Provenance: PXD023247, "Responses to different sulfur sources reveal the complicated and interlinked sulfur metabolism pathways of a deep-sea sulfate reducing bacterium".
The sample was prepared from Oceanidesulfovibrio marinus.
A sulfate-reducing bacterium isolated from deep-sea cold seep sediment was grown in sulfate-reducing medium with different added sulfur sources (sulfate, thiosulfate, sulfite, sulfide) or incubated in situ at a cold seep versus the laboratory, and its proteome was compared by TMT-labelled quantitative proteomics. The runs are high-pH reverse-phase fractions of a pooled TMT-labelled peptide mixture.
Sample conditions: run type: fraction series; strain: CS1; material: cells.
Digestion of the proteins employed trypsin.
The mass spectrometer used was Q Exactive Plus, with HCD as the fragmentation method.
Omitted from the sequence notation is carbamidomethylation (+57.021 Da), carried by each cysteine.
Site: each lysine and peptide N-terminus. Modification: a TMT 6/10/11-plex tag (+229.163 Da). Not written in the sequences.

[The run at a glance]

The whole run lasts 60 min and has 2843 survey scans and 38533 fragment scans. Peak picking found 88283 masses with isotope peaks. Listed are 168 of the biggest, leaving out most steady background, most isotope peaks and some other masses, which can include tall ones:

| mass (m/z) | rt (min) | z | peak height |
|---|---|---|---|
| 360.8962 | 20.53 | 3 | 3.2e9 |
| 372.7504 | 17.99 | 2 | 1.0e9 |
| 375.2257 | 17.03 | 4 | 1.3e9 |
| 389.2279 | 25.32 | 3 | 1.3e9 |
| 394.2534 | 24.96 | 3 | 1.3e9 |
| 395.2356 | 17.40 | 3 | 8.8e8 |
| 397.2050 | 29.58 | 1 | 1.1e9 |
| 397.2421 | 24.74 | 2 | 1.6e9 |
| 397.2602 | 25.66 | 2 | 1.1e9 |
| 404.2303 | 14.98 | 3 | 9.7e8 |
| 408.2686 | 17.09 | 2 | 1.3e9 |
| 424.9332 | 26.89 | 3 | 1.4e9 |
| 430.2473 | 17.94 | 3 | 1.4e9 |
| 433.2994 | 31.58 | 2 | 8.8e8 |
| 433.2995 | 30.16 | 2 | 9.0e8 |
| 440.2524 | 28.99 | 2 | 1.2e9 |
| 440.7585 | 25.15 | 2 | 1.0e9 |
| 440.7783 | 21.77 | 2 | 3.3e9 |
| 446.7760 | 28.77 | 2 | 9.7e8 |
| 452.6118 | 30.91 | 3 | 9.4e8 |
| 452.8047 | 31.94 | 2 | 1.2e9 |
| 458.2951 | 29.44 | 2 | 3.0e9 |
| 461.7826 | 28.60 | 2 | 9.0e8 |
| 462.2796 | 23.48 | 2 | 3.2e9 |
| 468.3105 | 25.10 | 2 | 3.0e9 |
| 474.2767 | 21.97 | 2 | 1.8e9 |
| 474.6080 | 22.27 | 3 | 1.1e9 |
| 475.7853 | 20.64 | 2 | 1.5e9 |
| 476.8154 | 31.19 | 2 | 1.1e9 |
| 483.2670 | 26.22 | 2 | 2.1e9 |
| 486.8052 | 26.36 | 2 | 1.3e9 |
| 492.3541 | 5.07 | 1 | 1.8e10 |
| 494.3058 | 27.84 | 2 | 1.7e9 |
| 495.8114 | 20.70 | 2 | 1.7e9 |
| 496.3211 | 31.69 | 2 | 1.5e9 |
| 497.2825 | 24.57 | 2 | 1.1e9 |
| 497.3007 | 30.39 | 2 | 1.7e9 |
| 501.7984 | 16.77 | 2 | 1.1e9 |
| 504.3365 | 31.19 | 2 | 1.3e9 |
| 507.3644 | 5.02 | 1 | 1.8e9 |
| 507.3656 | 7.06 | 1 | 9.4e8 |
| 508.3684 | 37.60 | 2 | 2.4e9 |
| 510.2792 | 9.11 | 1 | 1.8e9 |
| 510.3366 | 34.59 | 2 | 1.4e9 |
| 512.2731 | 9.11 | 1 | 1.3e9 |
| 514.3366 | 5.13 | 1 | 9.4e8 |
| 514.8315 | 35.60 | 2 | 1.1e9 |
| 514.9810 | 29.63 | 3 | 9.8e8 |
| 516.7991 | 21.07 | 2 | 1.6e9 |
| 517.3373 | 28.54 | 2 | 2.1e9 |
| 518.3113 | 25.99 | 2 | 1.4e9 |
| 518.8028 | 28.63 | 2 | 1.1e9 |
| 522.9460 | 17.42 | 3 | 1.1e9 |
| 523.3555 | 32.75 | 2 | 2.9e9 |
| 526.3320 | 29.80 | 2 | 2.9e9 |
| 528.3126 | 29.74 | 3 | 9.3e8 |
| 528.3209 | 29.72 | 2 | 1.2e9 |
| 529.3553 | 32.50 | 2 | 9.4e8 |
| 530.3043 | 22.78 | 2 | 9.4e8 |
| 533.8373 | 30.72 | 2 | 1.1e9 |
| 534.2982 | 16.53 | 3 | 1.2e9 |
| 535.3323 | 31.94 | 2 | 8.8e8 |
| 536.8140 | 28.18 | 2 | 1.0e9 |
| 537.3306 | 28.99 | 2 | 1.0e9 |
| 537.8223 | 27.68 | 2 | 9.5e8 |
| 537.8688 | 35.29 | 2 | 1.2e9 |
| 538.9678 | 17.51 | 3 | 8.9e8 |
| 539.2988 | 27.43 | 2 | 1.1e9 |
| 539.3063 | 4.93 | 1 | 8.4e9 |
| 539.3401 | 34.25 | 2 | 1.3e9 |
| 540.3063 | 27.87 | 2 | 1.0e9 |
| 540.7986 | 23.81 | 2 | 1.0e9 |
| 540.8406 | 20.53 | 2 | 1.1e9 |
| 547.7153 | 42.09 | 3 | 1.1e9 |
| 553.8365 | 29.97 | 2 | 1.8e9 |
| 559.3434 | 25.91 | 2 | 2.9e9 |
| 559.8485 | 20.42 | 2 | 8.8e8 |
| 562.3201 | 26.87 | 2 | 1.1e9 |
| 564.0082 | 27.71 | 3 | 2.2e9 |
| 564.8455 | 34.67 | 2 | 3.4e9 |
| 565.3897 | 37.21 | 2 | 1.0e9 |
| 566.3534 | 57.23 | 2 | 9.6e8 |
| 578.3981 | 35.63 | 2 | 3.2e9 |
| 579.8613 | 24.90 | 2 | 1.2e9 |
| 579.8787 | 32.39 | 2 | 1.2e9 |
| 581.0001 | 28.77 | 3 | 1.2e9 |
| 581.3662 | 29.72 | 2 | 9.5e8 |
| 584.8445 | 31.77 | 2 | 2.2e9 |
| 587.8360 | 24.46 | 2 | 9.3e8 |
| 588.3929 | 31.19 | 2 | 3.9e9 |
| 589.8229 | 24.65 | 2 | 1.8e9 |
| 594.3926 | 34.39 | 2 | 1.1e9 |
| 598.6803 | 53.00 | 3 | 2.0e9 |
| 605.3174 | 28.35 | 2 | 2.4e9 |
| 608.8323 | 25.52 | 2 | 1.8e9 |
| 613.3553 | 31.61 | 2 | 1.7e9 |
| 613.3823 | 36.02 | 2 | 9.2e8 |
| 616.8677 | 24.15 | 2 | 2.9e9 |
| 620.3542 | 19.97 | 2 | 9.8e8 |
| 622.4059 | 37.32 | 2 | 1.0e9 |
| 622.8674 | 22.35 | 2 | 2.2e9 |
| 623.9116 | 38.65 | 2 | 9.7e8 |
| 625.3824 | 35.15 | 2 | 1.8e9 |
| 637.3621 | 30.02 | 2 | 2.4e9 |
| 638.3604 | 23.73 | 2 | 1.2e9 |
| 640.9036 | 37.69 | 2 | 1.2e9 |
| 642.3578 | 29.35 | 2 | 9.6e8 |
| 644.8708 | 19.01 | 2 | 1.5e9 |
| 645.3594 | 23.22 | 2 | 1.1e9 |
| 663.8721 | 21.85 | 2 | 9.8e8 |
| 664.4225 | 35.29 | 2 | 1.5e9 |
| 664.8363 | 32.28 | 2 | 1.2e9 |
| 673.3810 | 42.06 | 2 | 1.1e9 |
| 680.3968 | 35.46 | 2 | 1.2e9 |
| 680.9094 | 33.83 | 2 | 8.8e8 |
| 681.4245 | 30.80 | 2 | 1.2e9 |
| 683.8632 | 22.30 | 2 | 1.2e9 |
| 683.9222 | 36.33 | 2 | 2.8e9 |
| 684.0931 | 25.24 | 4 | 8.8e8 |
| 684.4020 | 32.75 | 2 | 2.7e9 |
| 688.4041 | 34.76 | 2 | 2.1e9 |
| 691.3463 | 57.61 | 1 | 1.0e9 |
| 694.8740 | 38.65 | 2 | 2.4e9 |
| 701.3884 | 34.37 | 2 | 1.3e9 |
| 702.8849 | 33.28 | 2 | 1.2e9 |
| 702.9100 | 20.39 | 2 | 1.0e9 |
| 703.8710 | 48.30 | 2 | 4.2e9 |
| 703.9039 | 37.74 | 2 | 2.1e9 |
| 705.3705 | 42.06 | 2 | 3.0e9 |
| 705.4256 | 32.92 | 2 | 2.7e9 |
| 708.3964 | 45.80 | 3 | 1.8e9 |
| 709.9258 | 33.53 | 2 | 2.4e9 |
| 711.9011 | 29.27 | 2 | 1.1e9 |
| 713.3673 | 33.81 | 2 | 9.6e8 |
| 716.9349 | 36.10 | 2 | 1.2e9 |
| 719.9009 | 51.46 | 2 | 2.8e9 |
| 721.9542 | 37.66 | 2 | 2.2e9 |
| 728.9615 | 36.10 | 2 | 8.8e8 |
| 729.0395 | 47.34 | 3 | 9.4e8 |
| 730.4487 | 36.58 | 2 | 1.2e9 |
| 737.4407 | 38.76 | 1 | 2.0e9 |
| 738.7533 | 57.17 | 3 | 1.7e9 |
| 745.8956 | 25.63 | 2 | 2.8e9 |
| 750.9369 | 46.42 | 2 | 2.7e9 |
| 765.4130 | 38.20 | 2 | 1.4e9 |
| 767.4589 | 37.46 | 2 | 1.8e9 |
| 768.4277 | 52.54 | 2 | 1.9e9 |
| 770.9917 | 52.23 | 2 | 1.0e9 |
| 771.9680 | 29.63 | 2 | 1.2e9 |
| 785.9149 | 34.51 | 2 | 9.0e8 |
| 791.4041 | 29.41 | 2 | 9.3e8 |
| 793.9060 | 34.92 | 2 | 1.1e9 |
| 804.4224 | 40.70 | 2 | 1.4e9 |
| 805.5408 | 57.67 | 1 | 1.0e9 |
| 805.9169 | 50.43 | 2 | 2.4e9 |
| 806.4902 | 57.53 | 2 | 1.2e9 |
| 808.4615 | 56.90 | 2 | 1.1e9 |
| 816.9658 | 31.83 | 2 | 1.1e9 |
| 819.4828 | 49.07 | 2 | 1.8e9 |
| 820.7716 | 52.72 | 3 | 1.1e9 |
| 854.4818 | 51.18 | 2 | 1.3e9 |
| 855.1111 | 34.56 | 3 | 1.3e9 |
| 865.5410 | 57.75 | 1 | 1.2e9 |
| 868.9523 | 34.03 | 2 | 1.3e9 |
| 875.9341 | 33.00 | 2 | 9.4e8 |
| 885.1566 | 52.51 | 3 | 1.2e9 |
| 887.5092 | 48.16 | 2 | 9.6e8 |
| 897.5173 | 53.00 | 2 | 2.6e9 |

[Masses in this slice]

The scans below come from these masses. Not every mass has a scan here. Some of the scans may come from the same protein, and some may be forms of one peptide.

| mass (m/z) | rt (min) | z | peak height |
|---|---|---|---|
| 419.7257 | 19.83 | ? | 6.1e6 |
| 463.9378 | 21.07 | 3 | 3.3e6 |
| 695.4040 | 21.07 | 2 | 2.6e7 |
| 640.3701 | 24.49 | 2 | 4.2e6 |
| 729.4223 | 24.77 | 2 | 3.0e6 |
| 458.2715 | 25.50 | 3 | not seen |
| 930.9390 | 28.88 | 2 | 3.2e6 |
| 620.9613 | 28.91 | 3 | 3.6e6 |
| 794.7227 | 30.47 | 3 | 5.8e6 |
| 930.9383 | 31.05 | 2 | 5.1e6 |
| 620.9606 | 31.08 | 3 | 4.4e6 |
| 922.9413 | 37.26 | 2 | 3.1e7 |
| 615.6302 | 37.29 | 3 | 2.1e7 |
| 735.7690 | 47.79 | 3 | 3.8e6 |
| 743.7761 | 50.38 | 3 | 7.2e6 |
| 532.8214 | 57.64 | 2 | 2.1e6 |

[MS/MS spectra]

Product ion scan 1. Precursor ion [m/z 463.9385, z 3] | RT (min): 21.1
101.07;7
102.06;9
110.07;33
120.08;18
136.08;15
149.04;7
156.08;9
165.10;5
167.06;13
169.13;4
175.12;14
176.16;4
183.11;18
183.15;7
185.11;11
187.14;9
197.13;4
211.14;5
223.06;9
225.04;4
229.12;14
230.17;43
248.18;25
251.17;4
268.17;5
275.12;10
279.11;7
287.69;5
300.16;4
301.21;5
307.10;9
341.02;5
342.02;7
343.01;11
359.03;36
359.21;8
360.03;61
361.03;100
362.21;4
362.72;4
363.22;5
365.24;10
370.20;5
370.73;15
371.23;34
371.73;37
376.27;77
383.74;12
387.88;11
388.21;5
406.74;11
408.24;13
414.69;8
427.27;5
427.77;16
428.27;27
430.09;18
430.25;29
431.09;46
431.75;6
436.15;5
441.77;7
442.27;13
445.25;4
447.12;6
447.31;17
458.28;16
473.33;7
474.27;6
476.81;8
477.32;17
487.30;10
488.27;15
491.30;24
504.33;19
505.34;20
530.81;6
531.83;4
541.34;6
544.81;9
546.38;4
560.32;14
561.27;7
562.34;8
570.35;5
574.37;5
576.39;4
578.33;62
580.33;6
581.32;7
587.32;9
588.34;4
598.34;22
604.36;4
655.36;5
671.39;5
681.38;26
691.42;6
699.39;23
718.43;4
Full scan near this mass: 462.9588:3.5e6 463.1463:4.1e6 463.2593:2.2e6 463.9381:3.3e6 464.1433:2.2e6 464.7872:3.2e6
ID: AEPATISDK, probability 99%
Source protein: Sigma-54-dependent Fis family transcriptional regulator (DQK91_21600, A0A6P1Z9N8)
Ion assignments:
376.27  y1
491.30  y2
578.33  y3
691.42  y4
301.21  b1
430.25  b2
598.34  b4
699.39  b5
474.27  y2-NH3
560.32  y3-H2O
580.33  b4-H2O
681.38  b5-H2O
570.35  a4
671.39  a5
102.06  imm E
230.17  cleaved tag

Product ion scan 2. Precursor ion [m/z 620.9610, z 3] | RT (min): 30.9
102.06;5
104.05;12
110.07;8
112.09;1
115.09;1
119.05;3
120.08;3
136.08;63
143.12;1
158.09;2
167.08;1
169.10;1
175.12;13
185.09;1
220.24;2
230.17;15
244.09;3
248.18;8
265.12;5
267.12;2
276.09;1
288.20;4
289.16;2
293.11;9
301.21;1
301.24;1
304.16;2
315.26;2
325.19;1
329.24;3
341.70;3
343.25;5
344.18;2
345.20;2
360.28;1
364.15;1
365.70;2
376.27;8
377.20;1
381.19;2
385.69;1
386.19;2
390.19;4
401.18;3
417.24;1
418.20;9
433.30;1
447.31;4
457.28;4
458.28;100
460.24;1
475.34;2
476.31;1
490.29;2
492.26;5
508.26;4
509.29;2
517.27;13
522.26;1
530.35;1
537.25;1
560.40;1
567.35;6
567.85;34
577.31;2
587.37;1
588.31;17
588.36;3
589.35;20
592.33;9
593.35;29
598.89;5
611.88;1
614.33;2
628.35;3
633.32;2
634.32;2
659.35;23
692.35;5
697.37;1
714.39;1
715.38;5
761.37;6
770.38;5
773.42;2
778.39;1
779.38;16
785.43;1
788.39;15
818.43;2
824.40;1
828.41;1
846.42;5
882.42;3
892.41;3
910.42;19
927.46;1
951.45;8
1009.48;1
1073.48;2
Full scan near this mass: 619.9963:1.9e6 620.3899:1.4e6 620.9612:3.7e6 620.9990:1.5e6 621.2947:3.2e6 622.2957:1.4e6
ID: M[Oxidation]LSDSMYEAAVNER, probability 99%
Source protein: TRAP transporter substrate-binding protein (E8L03_18850, A0ABX6NJM5)
Ion assignments:
175.12  y1
304.16  y2
418.20  y3
517.27  y4
588.31  y5
659.35  y6
788.39  y7
951.45  y8
377.20  b1
490.29  b2
692.35  b4
779.38  b5
910.42  b6
1073.48  b7
158.09  y1-NH3
401.18  y3-NH3
770.38  y7-H2O
385.69  y7-H2O++
628.35  b4-CH4SO
715.38  b5-CH4SO
761.37  b5-H2O
846.42  b6-CH4SO
892.41  b6-H2O
1009.48  b7-CH4SO
882.42  a6
364.15  int(YEA)
102.06  imm E
104.05  imm M
112.09  imm R-NH3
136.08  imm Y
230.17  cleaved tag

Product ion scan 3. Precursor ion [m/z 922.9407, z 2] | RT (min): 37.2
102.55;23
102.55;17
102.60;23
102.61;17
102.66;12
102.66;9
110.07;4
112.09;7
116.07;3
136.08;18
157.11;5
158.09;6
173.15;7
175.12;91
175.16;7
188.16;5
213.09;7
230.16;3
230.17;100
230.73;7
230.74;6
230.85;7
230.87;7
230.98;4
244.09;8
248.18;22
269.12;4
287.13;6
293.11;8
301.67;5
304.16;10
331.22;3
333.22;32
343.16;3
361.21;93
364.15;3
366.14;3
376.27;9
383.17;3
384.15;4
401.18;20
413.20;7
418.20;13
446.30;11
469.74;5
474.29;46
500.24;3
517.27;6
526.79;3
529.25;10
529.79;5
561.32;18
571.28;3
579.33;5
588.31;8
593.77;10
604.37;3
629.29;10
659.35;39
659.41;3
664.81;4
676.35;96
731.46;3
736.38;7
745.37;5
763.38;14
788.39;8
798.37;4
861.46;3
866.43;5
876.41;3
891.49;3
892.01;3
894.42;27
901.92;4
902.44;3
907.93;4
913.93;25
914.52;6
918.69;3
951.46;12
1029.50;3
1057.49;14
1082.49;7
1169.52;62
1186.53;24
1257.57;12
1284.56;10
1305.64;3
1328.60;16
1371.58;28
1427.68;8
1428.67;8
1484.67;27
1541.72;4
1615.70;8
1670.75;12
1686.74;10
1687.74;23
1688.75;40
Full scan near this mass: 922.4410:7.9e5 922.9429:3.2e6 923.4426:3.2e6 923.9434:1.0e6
Relative to scan 2, the neutral mass is about 15.99 Da lighter. Shared peaks include scan 2's y1, y2, y3, y4, y5, y6, y7 and y8. Shifted by that mass: scan 2's b1 to 361.21, b2 to 474.29, b4 to 676.35, b5 to 763.38, b6 to 894.42.
ID: MLSDSMYEAAVNER, probability 99%
Source protein: TRAP transporter substrate-binding protein (E8L03_18850, A0ABX6NJM5)
Ion assignments:
175.12  y1
304.16  y2
418.20  y3
517.27  y4
588.31  y5
659.35  y6
788.39  y7
951.46  y8
1082.49  y9
1169.52  y10
1284.56  y11
1371.58  y12
1484.67  y13
361.21  b1
474.29  b2
561.32  b3
676.35  b4
763.38  b5
894.42  b6
1057.49  b7
1186.53  b8
1257.57  b9
1328.60  b10
1427.68  b11
1541.72  b12
1670.75  b13
157.11  y1-H2O
158.09  y1-NH3
287.13  y2-NH3
401.18  y3-NH3
500.24  y4-NH3
571.28  y5-NH3
876.41  b6-H2O
333.22  a1
446.30  a2
866.43  a6
1029.50  a7
913.93  precursor-H2O++
244.09  int(NE)
293.11  int(YE)
343.16  int(VNE)
364.15  int(YEA)
112.09  imm R-NH3
136.08  imm Y
230.17  cleaved tag

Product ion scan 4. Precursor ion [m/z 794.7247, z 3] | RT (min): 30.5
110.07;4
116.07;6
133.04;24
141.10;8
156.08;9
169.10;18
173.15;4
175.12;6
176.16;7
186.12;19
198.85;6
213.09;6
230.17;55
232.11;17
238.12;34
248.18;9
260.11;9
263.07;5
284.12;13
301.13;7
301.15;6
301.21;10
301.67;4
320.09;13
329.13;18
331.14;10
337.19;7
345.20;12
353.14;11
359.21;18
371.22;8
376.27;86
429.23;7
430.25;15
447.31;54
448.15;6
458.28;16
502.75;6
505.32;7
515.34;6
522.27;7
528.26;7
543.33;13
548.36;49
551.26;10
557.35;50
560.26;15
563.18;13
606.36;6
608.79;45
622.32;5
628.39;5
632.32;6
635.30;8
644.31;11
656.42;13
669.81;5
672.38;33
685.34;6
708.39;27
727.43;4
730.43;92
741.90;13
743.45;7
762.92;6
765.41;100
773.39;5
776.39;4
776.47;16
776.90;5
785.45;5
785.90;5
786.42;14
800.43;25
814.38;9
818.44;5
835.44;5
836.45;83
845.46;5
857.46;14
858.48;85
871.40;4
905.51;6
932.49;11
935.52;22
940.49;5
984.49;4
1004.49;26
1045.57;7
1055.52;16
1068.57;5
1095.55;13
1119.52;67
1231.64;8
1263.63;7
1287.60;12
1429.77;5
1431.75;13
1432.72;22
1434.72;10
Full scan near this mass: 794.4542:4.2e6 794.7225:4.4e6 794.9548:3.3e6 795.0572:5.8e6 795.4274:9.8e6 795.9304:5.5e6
ID: DLVDQGM[Oxidation]DPACVAGCTAK, probability 99%
Source protein: 4Fe-4S dicluster domain-containing protein (E8L03_06390, A0ABX6NG44)
Ion assignments:
376.27  y1
447.31  y2
548.36  y3
708.39  y4
765.41  y5
836.45  y6
935.52  y7
1095.55  y8
1263.63  y10
632.32  y10++
345.20  b1
458.28  b2
557.35  b3
672.38  b4
800.43  b5
857.46  b6
1004.49  b7
1119.52  b8
1287.60  b10
818.44  y6-H2O
940.49  b7-CH4SO
1055.52  b8-CH4SO
773.39  precursor-CH4SO+++
141.10  int(PA-CO)
169.10  int(PA)
213.09  int(DP)
232.11  int(CV-CO)
260.11  int(CV)
263.07  int(M[Oxidation]D)
284.12  int(DPA)
320.09  int(GM[Oxidation]D)
329.13  int(PAC)
331.14  int(ACV)
448.15  int(DQGM[Oxidation])
133.04  imm C(cam)
230.17  cleaved tag
Looks chimeric with: EYYEGLTEK (2+, m/z 795.43): y2 505.32, b2 522.27, y3 606.36, b3 685.34, y5 776.47, b4 814.38, b5 871.40, y6 905.51, b6 984.49, y7 1068.57, y8 1231.64

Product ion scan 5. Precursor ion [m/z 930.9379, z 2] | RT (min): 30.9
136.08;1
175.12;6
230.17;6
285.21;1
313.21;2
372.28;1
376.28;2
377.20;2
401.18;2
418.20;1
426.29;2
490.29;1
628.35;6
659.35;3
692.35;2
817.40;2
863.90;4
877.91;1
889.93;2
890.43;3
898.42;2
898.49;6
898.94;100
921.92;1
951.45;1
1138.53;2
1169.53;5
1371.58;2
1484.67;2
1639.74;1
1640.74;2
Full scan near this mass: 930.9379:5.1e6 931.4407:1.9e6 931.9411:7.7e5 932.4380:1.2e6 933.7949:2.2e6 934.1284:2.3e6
The same neutral mass as scan 2, in a different charge state and at about the same time. Recurring here: scan 2's b1, b2, b4, y1, y3, y6 and y8.
ID: M[Oxidation]LSDSMYEAAVNER, probability 99%
Source protein: TRAP transporter substrate-binding protein (E8L03_18850, A0ABX6NJM5)
Ion assignments:
175.12  y1
418.20  y3
659.35  y6
951.45  y8
1169.53  y10
1371.58  y12
1484.67  y13
377.20  b1
490.29  b2
692.35  b4
401.18  y3-NH3
426.29  b2-CH4SO
628.35  b4-CH4SO
1138.53  b8-CH4SO
898.94  precursor-CH4SO++
921.92  precursor-H2O++
136.08  imm Y
230.17  cleaved tag

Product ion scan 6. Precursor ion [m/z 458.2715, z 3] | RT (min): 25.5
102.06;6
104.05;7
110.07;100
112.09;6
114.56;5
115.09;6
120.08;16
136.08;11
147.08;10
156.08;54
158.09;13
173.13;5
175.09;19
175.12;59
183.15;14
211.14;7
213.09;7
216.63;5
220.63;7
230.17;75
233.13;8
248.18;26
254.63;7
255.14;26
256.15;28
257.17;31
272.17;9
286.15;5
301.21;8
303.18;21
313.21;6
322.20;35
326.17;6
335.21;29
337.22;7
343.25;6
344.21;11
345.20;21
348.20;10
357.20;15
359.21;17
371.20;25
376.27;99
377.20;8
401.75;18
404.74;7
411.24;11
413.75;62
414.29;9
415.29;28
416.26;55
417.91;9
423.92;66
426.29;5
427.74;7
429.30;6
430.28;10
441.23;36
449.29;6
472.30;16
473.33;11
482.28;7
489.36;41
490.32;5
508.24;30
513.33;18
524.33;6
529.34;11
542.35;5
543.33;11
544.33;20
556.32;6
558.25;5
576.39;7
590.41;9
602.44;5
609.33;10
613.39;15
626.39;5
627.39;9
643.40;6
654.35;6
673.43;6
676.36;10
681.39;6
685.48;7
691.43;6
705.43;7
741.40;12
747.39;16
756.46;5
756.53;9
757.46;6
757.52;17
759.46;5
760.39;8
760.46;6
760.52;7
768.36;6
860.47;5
ID: VMESALHK, probability 85%
Source protein: TRAP transporter substrate-binding protein (E8L03_18850, A0ABX6NJM5)
Ion assignments:
376.27  y1
513.33  y2
257.17  y2++
676.36  b4
747.39  b5
860.47  b6
102.06  imm E
104.05  imm M
110.07  imm H
230.17  cleaved tag

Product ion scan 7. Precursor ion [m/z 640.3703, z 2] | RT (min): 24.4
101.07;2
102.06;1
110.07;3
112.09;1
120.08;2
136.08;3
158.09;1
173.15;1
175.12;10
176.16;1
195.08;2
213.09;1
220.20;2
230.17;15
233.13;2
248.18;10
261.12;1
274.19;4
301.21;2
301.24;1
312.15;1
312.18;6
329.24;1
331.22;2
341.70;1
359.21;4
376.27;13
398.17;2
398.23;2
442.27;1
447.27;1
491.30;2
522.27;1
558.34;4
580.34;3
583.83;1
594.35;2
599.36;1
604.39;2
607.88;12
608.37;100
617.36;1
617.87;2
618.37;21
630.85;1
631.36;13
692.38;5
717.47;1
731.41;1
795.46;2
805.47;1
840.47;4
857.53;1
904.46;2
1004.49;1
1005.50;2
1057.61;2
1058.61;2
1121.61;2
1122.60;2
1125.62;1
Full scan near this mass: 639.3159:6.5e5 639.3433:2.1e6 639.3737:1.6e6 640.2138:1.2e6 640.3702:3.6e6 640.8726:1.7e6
ID: EGM[Oxidation]IIDK, probability 90%
Source protein: TRAP transporter substrate-binding protein (E8L03_18850, A0ABX6NJM5)
Ion assignments:
376.27  y1
491.30  y2
604.39  y3
717.47  y4
359.21  b1
904.46  b6
857.53  y6-CH4SO
840.47  b6-CH4SO
331.22  a1
608.37  precursor-CH4SO++
631.36  precursor-H2O++
102.06  imm E
230.17  cleaved tag

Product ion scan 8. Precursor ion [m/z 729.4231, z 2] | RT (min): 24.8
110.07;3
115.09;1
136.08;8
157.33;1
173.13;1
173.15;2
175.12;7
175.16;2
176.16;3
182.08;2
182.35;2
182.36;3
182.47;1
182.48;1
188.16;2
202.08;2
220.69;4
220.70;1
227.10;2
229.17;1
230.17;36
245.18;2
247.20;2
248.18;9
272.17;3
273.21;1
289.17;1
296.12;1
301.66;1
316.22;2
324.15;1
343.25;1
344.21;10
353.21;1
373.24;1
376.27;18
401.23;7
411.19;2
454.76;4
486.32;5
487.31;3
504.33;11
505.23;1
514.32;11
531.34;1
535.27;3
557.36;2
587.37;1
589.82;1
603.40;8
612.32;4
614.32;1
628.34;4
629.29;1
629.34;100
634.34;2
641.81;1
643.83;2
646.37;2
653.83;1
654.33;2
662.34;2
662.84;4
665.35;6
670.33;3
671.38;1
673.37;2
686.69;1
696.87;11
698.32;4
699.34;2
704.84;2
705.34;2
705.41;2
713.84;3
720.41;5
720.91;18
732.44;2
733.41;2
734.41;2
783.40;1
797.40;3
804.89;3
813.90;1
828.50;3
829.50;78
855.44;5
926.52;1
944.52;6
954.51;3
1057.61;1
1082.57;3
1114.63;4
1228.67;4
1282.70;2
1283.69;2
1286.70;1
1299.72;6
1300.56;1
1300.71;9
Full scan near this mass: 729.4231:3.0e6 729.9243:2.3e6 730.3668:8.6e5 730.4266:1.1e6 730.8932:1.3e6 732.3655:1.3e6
ID: NGLDPEVQK, probability 99%
Source protein: TRAP transporter substrate-binding protein (E8L03_18850, A0ABX6NJM5)
Ion assignments:
376.27  y1
504.33  y2
603.40  y3
732.44  y4
829.50  y5
944.52  y6
1057.61  y7
1114.63  y8
344.21  b1
401.23  b2
514.32  b3
629.34  b4
855.44  b6
954.51  b7
1082.57  b8
487.31  y2-NH3
926.52  y6-H2O
612.32  b4-NH3
316.22  a1
373.24  a2
486.32  a3
720.41  precursor-H2O++
720.91  precursor-NH3++
227.10  int(PE)
230.17  cleaved tag

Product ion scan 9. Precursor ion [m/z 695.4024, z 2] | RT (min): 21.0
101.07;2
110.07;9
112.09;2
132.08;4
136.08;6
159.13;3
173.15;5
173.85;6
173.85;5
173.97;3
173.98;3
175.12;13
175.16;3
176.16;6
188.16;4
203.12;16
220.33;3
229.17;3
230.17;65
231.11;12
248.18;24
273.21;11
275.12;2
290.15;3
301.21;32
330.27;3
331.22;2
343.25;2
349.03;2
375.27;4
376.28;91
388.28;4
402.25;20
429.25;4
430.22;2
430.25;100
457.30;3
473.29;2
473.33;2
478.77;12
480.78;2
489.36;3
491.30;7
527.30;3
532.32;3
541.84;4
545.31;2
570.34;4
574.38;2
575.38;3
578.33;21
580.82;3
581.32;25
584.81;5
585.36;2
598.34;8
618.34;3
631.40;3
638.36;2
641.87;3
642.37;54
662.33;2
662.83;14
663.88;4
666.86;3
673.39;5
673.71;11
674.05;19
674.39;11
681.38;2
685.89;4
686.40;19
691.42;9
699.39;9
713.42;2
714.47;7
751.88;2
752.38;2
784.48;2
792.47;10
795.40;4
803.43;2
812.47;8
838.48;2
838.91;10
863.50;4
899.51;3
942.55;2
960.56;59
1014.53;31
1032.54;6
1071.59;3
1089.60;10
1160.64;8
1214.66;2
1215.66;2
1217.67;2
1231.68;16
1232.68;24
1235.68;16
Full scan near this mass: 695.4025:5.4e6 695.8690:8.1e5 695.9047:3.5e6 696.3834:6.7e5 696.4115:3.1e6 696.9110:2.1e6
The same neutral mass as scan 1, in a different charge state and at about the same time. Shared peaks include scan 1's b1, b2, b4, b5, y1, y2, y3 and y4.
ID: AEPATISDK, probability 99%
Source protein: Sigma-54-dependent Fis family transcriptional regulator (DQK91_21600, A0A6P1Z9N8)
Ion assignments:
376.28  y1
491.30  y2
578.33  y3
691.42  y4
792.47  y5
863.50  y6
960.56  y7
480.78  y7++
1089.60  y8
301.21  b1
430.25  b2
527.30  b3
598.34  b4
699.39  b5
812.47  b6
899.51  b7
1014.53  b8
473.29  y2-H2O
674.39  y4-NH3
942.55  y7-H2O
1071.59  y8-H2O
681.38  b5-H2O
273.21  a1
402.25  a2
570.34  a4
784.48  a6
686.40  precursor-H2O++
230.17  cleaved tag

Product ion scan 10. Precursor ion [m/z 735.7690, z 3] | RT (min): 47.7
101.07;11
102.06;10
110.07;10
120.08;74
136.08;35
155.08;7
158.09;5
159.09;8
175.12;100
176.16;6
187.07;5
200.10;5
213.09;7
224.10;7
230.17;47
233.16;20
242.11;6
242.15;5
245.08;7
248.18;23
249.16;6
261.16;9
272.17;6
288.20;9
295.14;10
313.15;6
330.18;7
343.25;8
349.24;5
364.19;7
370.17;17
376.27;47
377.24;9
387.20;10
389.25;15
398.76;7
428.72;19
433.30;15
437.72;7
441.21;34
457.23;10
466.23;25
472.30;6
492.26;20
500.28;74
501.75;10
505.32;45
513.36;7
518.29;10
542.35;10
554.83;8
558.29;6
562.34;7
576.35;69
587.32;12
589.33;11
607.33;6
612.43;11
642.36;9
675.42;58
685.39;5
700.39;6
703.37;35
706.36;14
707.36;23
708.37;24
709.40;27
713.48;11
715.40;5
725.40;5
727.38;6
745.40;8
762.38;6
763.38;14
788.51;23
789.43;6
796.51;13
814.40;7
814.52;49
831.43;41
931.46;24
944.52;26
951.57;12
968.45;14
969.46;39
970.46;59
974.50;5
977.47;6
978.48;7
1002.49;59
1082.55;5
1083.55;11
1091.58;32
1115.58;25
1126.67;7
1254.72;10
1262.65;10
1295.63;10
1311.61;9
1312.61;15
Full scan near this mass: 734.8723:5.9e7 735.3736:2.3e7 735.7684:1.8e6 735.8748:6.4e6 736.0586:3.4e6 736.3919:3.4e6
ID: LGIVTTPGSAQYIVAEK, probability 99%
Source protein: TRAP transporter substrate-binding protein (E8L03_18850, A0ABX6NJM5)
Ion assignments:
376.27  y1
505.32  y2
576.35  y3
675.42  y4
788.51  y5
951.57  y6
343.25  b1
513.36  b3
612.43  b4
713.48  b5
814.52  b6
1126.67  b10
1254.72  b11
796.51  b6-H2O
224.10  int(PGS-H2O)
242.11  int(PGS)
313.15  int(PGSA)
441.21  int(PGSAQ)
101.07  imm Q
102.06  imm E
136.08  imm Y
230.17  cleaved tag
Looks chimeric with: LEDGTEGAIFLQNAETIR (3+, m/z 736.06): y1 175.12, y2 288.20, y3 389.25, b2 472.30, y4 518.29, b3 587.32, y5 589.33, y6 703.37, b5 745.40, y7 831.43, b7 931.46, y8 944.52, b8 1002.49, y9 1091.58, b9 1115.58, b10 1262.65

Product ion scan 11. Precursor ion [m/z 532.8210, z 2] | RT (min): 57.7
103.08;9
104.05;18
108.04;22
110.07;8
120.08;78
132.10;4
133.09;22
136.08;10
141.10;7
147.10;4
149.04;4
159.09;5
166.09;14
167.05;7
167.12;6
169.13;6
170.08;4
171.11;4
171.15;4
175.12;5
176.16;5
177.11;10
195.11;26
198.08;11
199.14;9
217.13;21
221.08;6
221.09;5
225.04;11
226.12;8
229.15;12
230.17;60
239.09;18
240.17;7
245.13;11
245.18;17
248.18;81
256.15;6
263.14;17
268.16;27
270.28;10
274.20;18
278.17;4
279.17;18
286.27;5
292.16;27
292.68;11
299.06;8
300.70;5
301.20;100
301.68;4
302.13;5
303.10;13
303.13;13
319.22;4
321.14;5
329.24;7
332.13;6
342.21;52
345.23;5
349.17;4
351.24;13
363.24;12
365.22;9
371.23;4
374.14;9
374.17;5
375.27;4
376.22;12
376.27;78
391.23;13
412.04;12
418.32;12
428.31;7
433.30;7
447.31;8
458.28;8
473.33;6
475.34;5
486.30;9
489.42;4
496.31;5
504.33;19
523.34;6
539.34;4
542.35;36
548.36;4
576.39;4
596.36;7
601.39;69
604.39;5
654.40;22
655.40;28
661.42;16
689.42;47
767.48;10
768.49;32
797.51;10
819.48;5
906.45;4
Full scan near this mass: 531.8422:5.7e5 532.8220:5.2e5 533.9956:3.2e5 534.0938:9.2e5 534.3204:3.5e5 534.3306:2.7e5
ID: VVNFPFL, probability 65%
Source protein: TRAP transporter substrate-binding protein (E8L03_18850, A0ABX6NJM5), if the peptide is right
Ion assignments:
132.10  y1
279.17  y2
376.22  y3
329.24  b1
428.31  b2
542.35  b3
689.42  b4
661.42  a4
120.08  imm F
230.17  cleaved tag

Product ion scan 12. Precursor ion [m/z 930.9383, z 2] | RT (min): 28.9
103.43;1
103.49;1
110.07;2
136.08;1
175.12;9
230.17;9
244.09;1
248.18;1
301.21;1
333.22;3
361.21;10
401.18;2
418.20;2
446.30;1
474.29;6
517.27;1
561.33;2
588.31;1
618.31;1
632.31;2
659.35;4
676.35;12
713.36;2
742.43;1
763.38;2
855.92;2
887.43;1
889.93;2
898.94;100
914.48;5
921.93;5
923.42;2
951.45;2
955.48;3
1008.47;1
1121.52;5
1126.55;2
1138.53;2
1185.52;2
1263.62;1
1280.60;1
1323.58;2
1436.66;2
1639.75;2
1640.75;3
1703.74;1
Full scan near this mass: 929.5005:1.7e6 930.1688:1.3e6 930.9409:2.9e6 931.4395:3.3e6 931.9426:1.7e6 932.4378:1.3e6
The same precursor as scan 5, but 2 min earlier. A modification may sit on another residue here, which would move the fragments between the two sites. The peaks in common include scan 5's y1, y3, y6 and y8.
ID: MLSDSM[Oxidation]YEAAVNER, probability 99%
Source protein: TRAP transporter substrate-binding protein (E8L03_18850, A0ABX6NJM5)
Ion assignments:
175.12  y1
418.20  y3
517.27  y4
588.31  y5
659.35  y6
951.45  y8
1185.52  y10
361.21  b1
474.29  b2
561.33  b3
676.35  b4
763.38  b5
401.18  y3-NH3
1121.52  y10-CH4SO
1323.58  y12-CH4SO
1436.66  y13-CH4SO
1138.53  b8-CH4SO
1280.60  b10-CH4SO
333.22  a1
446.30  a2
898.94  precursor-CH4SO++
921.93  precursor-H2O++
136.08  imm Y
230.17  cleaved tag

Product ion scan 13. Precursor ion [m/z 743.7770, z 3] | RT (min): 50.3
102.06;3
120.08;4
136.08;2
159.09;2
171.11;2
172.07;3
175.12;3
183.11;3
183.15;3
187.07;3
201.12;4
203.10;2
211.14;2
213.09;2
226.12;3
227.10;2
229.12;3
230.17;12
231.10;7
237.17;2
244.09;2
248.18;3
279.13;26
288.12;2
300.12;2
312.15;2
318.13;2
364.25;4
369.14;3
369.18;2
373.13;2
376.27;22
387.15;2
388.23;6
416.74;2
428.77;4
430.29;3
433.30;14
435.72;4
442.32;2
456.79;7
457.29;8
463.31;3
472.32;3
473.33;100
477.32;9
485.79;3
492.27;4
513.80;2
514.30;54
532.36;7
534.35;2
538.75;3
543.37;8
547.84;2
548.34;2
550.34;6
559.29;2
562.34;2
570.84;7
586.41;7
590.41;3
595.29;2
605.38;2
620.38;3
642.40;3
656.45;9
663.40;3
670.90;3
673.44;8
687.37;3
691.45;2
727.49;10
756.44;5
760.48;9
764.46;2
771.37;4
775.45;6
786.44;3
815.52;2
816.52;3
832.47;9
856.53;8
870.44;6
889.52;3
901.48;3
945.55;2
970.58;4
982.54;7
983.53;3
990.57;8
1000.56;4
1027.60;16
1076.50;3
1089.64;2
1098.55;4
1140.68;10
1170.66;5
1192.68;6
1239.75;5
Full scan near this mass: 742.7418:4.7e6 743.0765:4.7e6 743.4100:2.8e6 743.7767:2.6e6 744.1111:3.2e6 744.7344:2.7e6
ID: SLILAENGLVTESSLPK, probability 99%
Source protein: Sigma-54-dependent Fis family transcriptional regulator (DQK91_21600, A0A6P1Z9N8)
Ion assignments:
376.27  y1
473.33  y2
237.17  y2++
586.41  y3
673.44  y4
760.48  y5
889.52  y6
990.57  y7
1089.64  y8
430.29  b2
543.37  b3
656.45  b4
727.49  b5
856.53  b6
970.58  b7
1027.60  b8
1140.68  b9
1239.75  b10
300.12  int(TES-H2O)
318.13  int(TES)
102.06  imm E
230.17  cleaved tag
Looks chimeric with: AEEPDVLDLDAATMVGK (3+, m/z 744.74): y2 433.30, y3 532.36, b3 559.29, y4 663.40, y5 764.46, b5 771.37, b6 870.44, b7 983.53, b8 1098.55

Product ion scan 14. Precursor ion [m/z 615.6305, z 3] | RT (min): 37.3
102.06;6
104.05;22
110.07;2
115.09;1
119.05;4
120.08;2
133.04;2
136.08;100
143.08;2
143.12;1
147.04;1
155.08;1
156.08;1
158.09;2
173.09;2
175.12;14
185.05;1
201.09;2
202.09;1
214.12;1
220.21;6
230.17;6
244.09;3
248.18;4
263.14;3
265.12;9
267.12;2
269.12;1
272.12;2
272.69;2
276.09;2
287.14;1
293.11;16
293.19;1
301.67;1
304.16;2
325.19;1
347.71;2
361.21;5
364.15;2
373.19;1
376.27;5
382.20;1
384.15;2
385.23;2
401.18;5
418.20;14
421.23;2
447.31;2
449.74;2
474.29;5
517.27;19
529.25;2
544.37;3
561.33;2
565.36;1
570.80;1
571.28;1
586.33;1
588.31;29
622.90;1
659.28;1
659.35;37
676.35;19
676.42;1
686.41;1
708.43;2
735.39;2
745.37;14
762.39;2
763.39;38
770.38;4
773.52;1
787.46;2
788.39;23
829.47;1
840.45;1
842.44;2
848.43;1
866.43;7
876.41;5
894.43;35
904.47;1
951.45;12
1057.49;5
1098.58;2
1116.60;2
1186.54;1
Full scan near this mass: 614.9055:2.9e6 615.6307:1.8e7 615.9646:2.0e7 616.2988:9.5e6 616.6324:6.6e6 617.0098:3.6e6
Same neutral mass as scan 3, at another charge and at about the same time. Shared peaks include that scan's y1, y2, y3, y4, y5, y6, y7 and y8.
ID: MLSDSMYEAAVNER, probability 99%
Source protein: TRAP transporter substrate-binding protein (E8L03_18850, A0ABX6NJM5)
Ion assignments:
175.12  y1
304.16  y2
418.20  y3
517.27  y4
588.31  y5
659.35  y6
788.39  y7
951.45  y8
361.21  b1
474.29  b2
561.33  b3
676.35  b4
763.39  b5
894.43  b6
1057.49  b7
1186.54  b8
158.09  y1-NH3
287.14  y2-NH3
401.18  y3-NH3
571.28  y5-NH3
770.38  y7-H2O
745.37  b5-H2O
876.41  b6-H2O
735.39  a5
866.43  a6
115.09  int(AA-CO)
143.08  int(AA)
173.09  int(EA-CO)
201.09  int(EA)
214.12  int(VN)
244.09  int(NE)
265.12  int(YE-CO)
272.12  int(EAA)
293.11  int(YE)
364.15  int(YEA)
102.06  imm E
104.05  imm M
136.08  imm Y
230.17  cleaved tag

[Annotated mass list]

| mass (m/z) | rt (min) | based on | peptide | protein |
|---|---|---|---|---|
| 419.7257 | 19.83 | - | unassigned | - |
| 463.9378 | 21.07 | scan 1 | AEPATISDK | Sigma-54-dependent Fis family transcriptional regulator (A0A6P1Z9N8) |
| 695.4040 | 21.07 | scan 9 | AEPATISDK | Sigma-54-dependent Fis family transcriptional regulator (A0A6P1Z9N8) |
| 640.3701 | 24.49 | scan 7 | EGM[Oxidation]IIDK | TRAP transporter substrate-binding protein (A0ABX6NJM5) |
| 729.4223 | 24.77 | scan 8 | NGLDPEVQK | TRAP transporter substrate-binding protein (A0ABX6NJM5) |
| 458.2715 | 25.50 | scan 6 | VMESALHK | TRAP transporter substrate-binding protein (A0ABX6NJM5) |
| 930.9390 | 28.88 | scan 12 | MLSDSM[Oxidation]YEAAVNER | TRAP transporter substrate-binding protein (A0ABX6NJM5) |
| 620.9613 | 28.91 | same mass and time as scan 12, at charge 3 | MLSDSM[Oxidation]YEAAVNER | TRAP transporter substrate-binding protein (A0ABX6NJM5) |
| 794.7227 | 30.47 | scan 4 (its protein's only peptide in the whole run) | DLVDQGM[Oxidation]DPACVAGCTAK | 4Fe-4S dicluster domain-containing protein (A0ABX6NG44) (rests on one peptide) |
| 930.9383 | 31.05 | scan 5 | M[Oxidation]LSDSMYEAAVNER | TRAP transporter substrate-binding protein (A0ABX6NJM5) |
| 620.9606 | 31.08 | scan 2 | M[Oxidation]LSDSMYEAAVNER | TRAP transporter substrate-binding protein (A0ABX6NJM5) |
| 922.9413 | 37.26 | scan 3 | MLSDSMYEAAVNER | TRAP transporter substrate-binding protein (A0ABX6NJM5) |
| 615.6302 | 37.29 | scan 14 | MLSDSMYEAAVNER | TRAP transporter substrate-binding protein (A0ABX6NJM5) |
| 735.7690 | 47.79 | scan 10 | LGIVTTPGSAQYIVAEK | TRAP transporter substrate-binding protein (A0ABX6NJM5) |
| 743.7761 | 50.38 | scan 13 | SLILAENGLVTESSLPK | Sigma-54-dependent Fis family transcriptional regulator (A0A6P1Z9N8) |
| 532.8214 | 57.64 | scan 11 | VVNFPFL (uncertain) | TRAP transporter substrate-binding protein (A0ABX6NJM5), if the peptide is right |

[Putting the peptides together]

- Scans 1, 9 and 13: 2 peptides of Sigma-54-dependent Fis family transcriptional regulator (DQK91_21600, A0A6P1Z9N8). These scans cover residues 338-346 and 370-386 of its 449 residues.
- Scans 2, 3, 5, 6, 7, 8, 10, 12 and 14: 5 peptides of TRAP transporter substrate-binding protein (E8L03_18850, A0ABX6NJM5). These scans cover residues 29-45, 169-176, 244-266 and 283-289 of its 327 residues. Scan 11 may belong here too.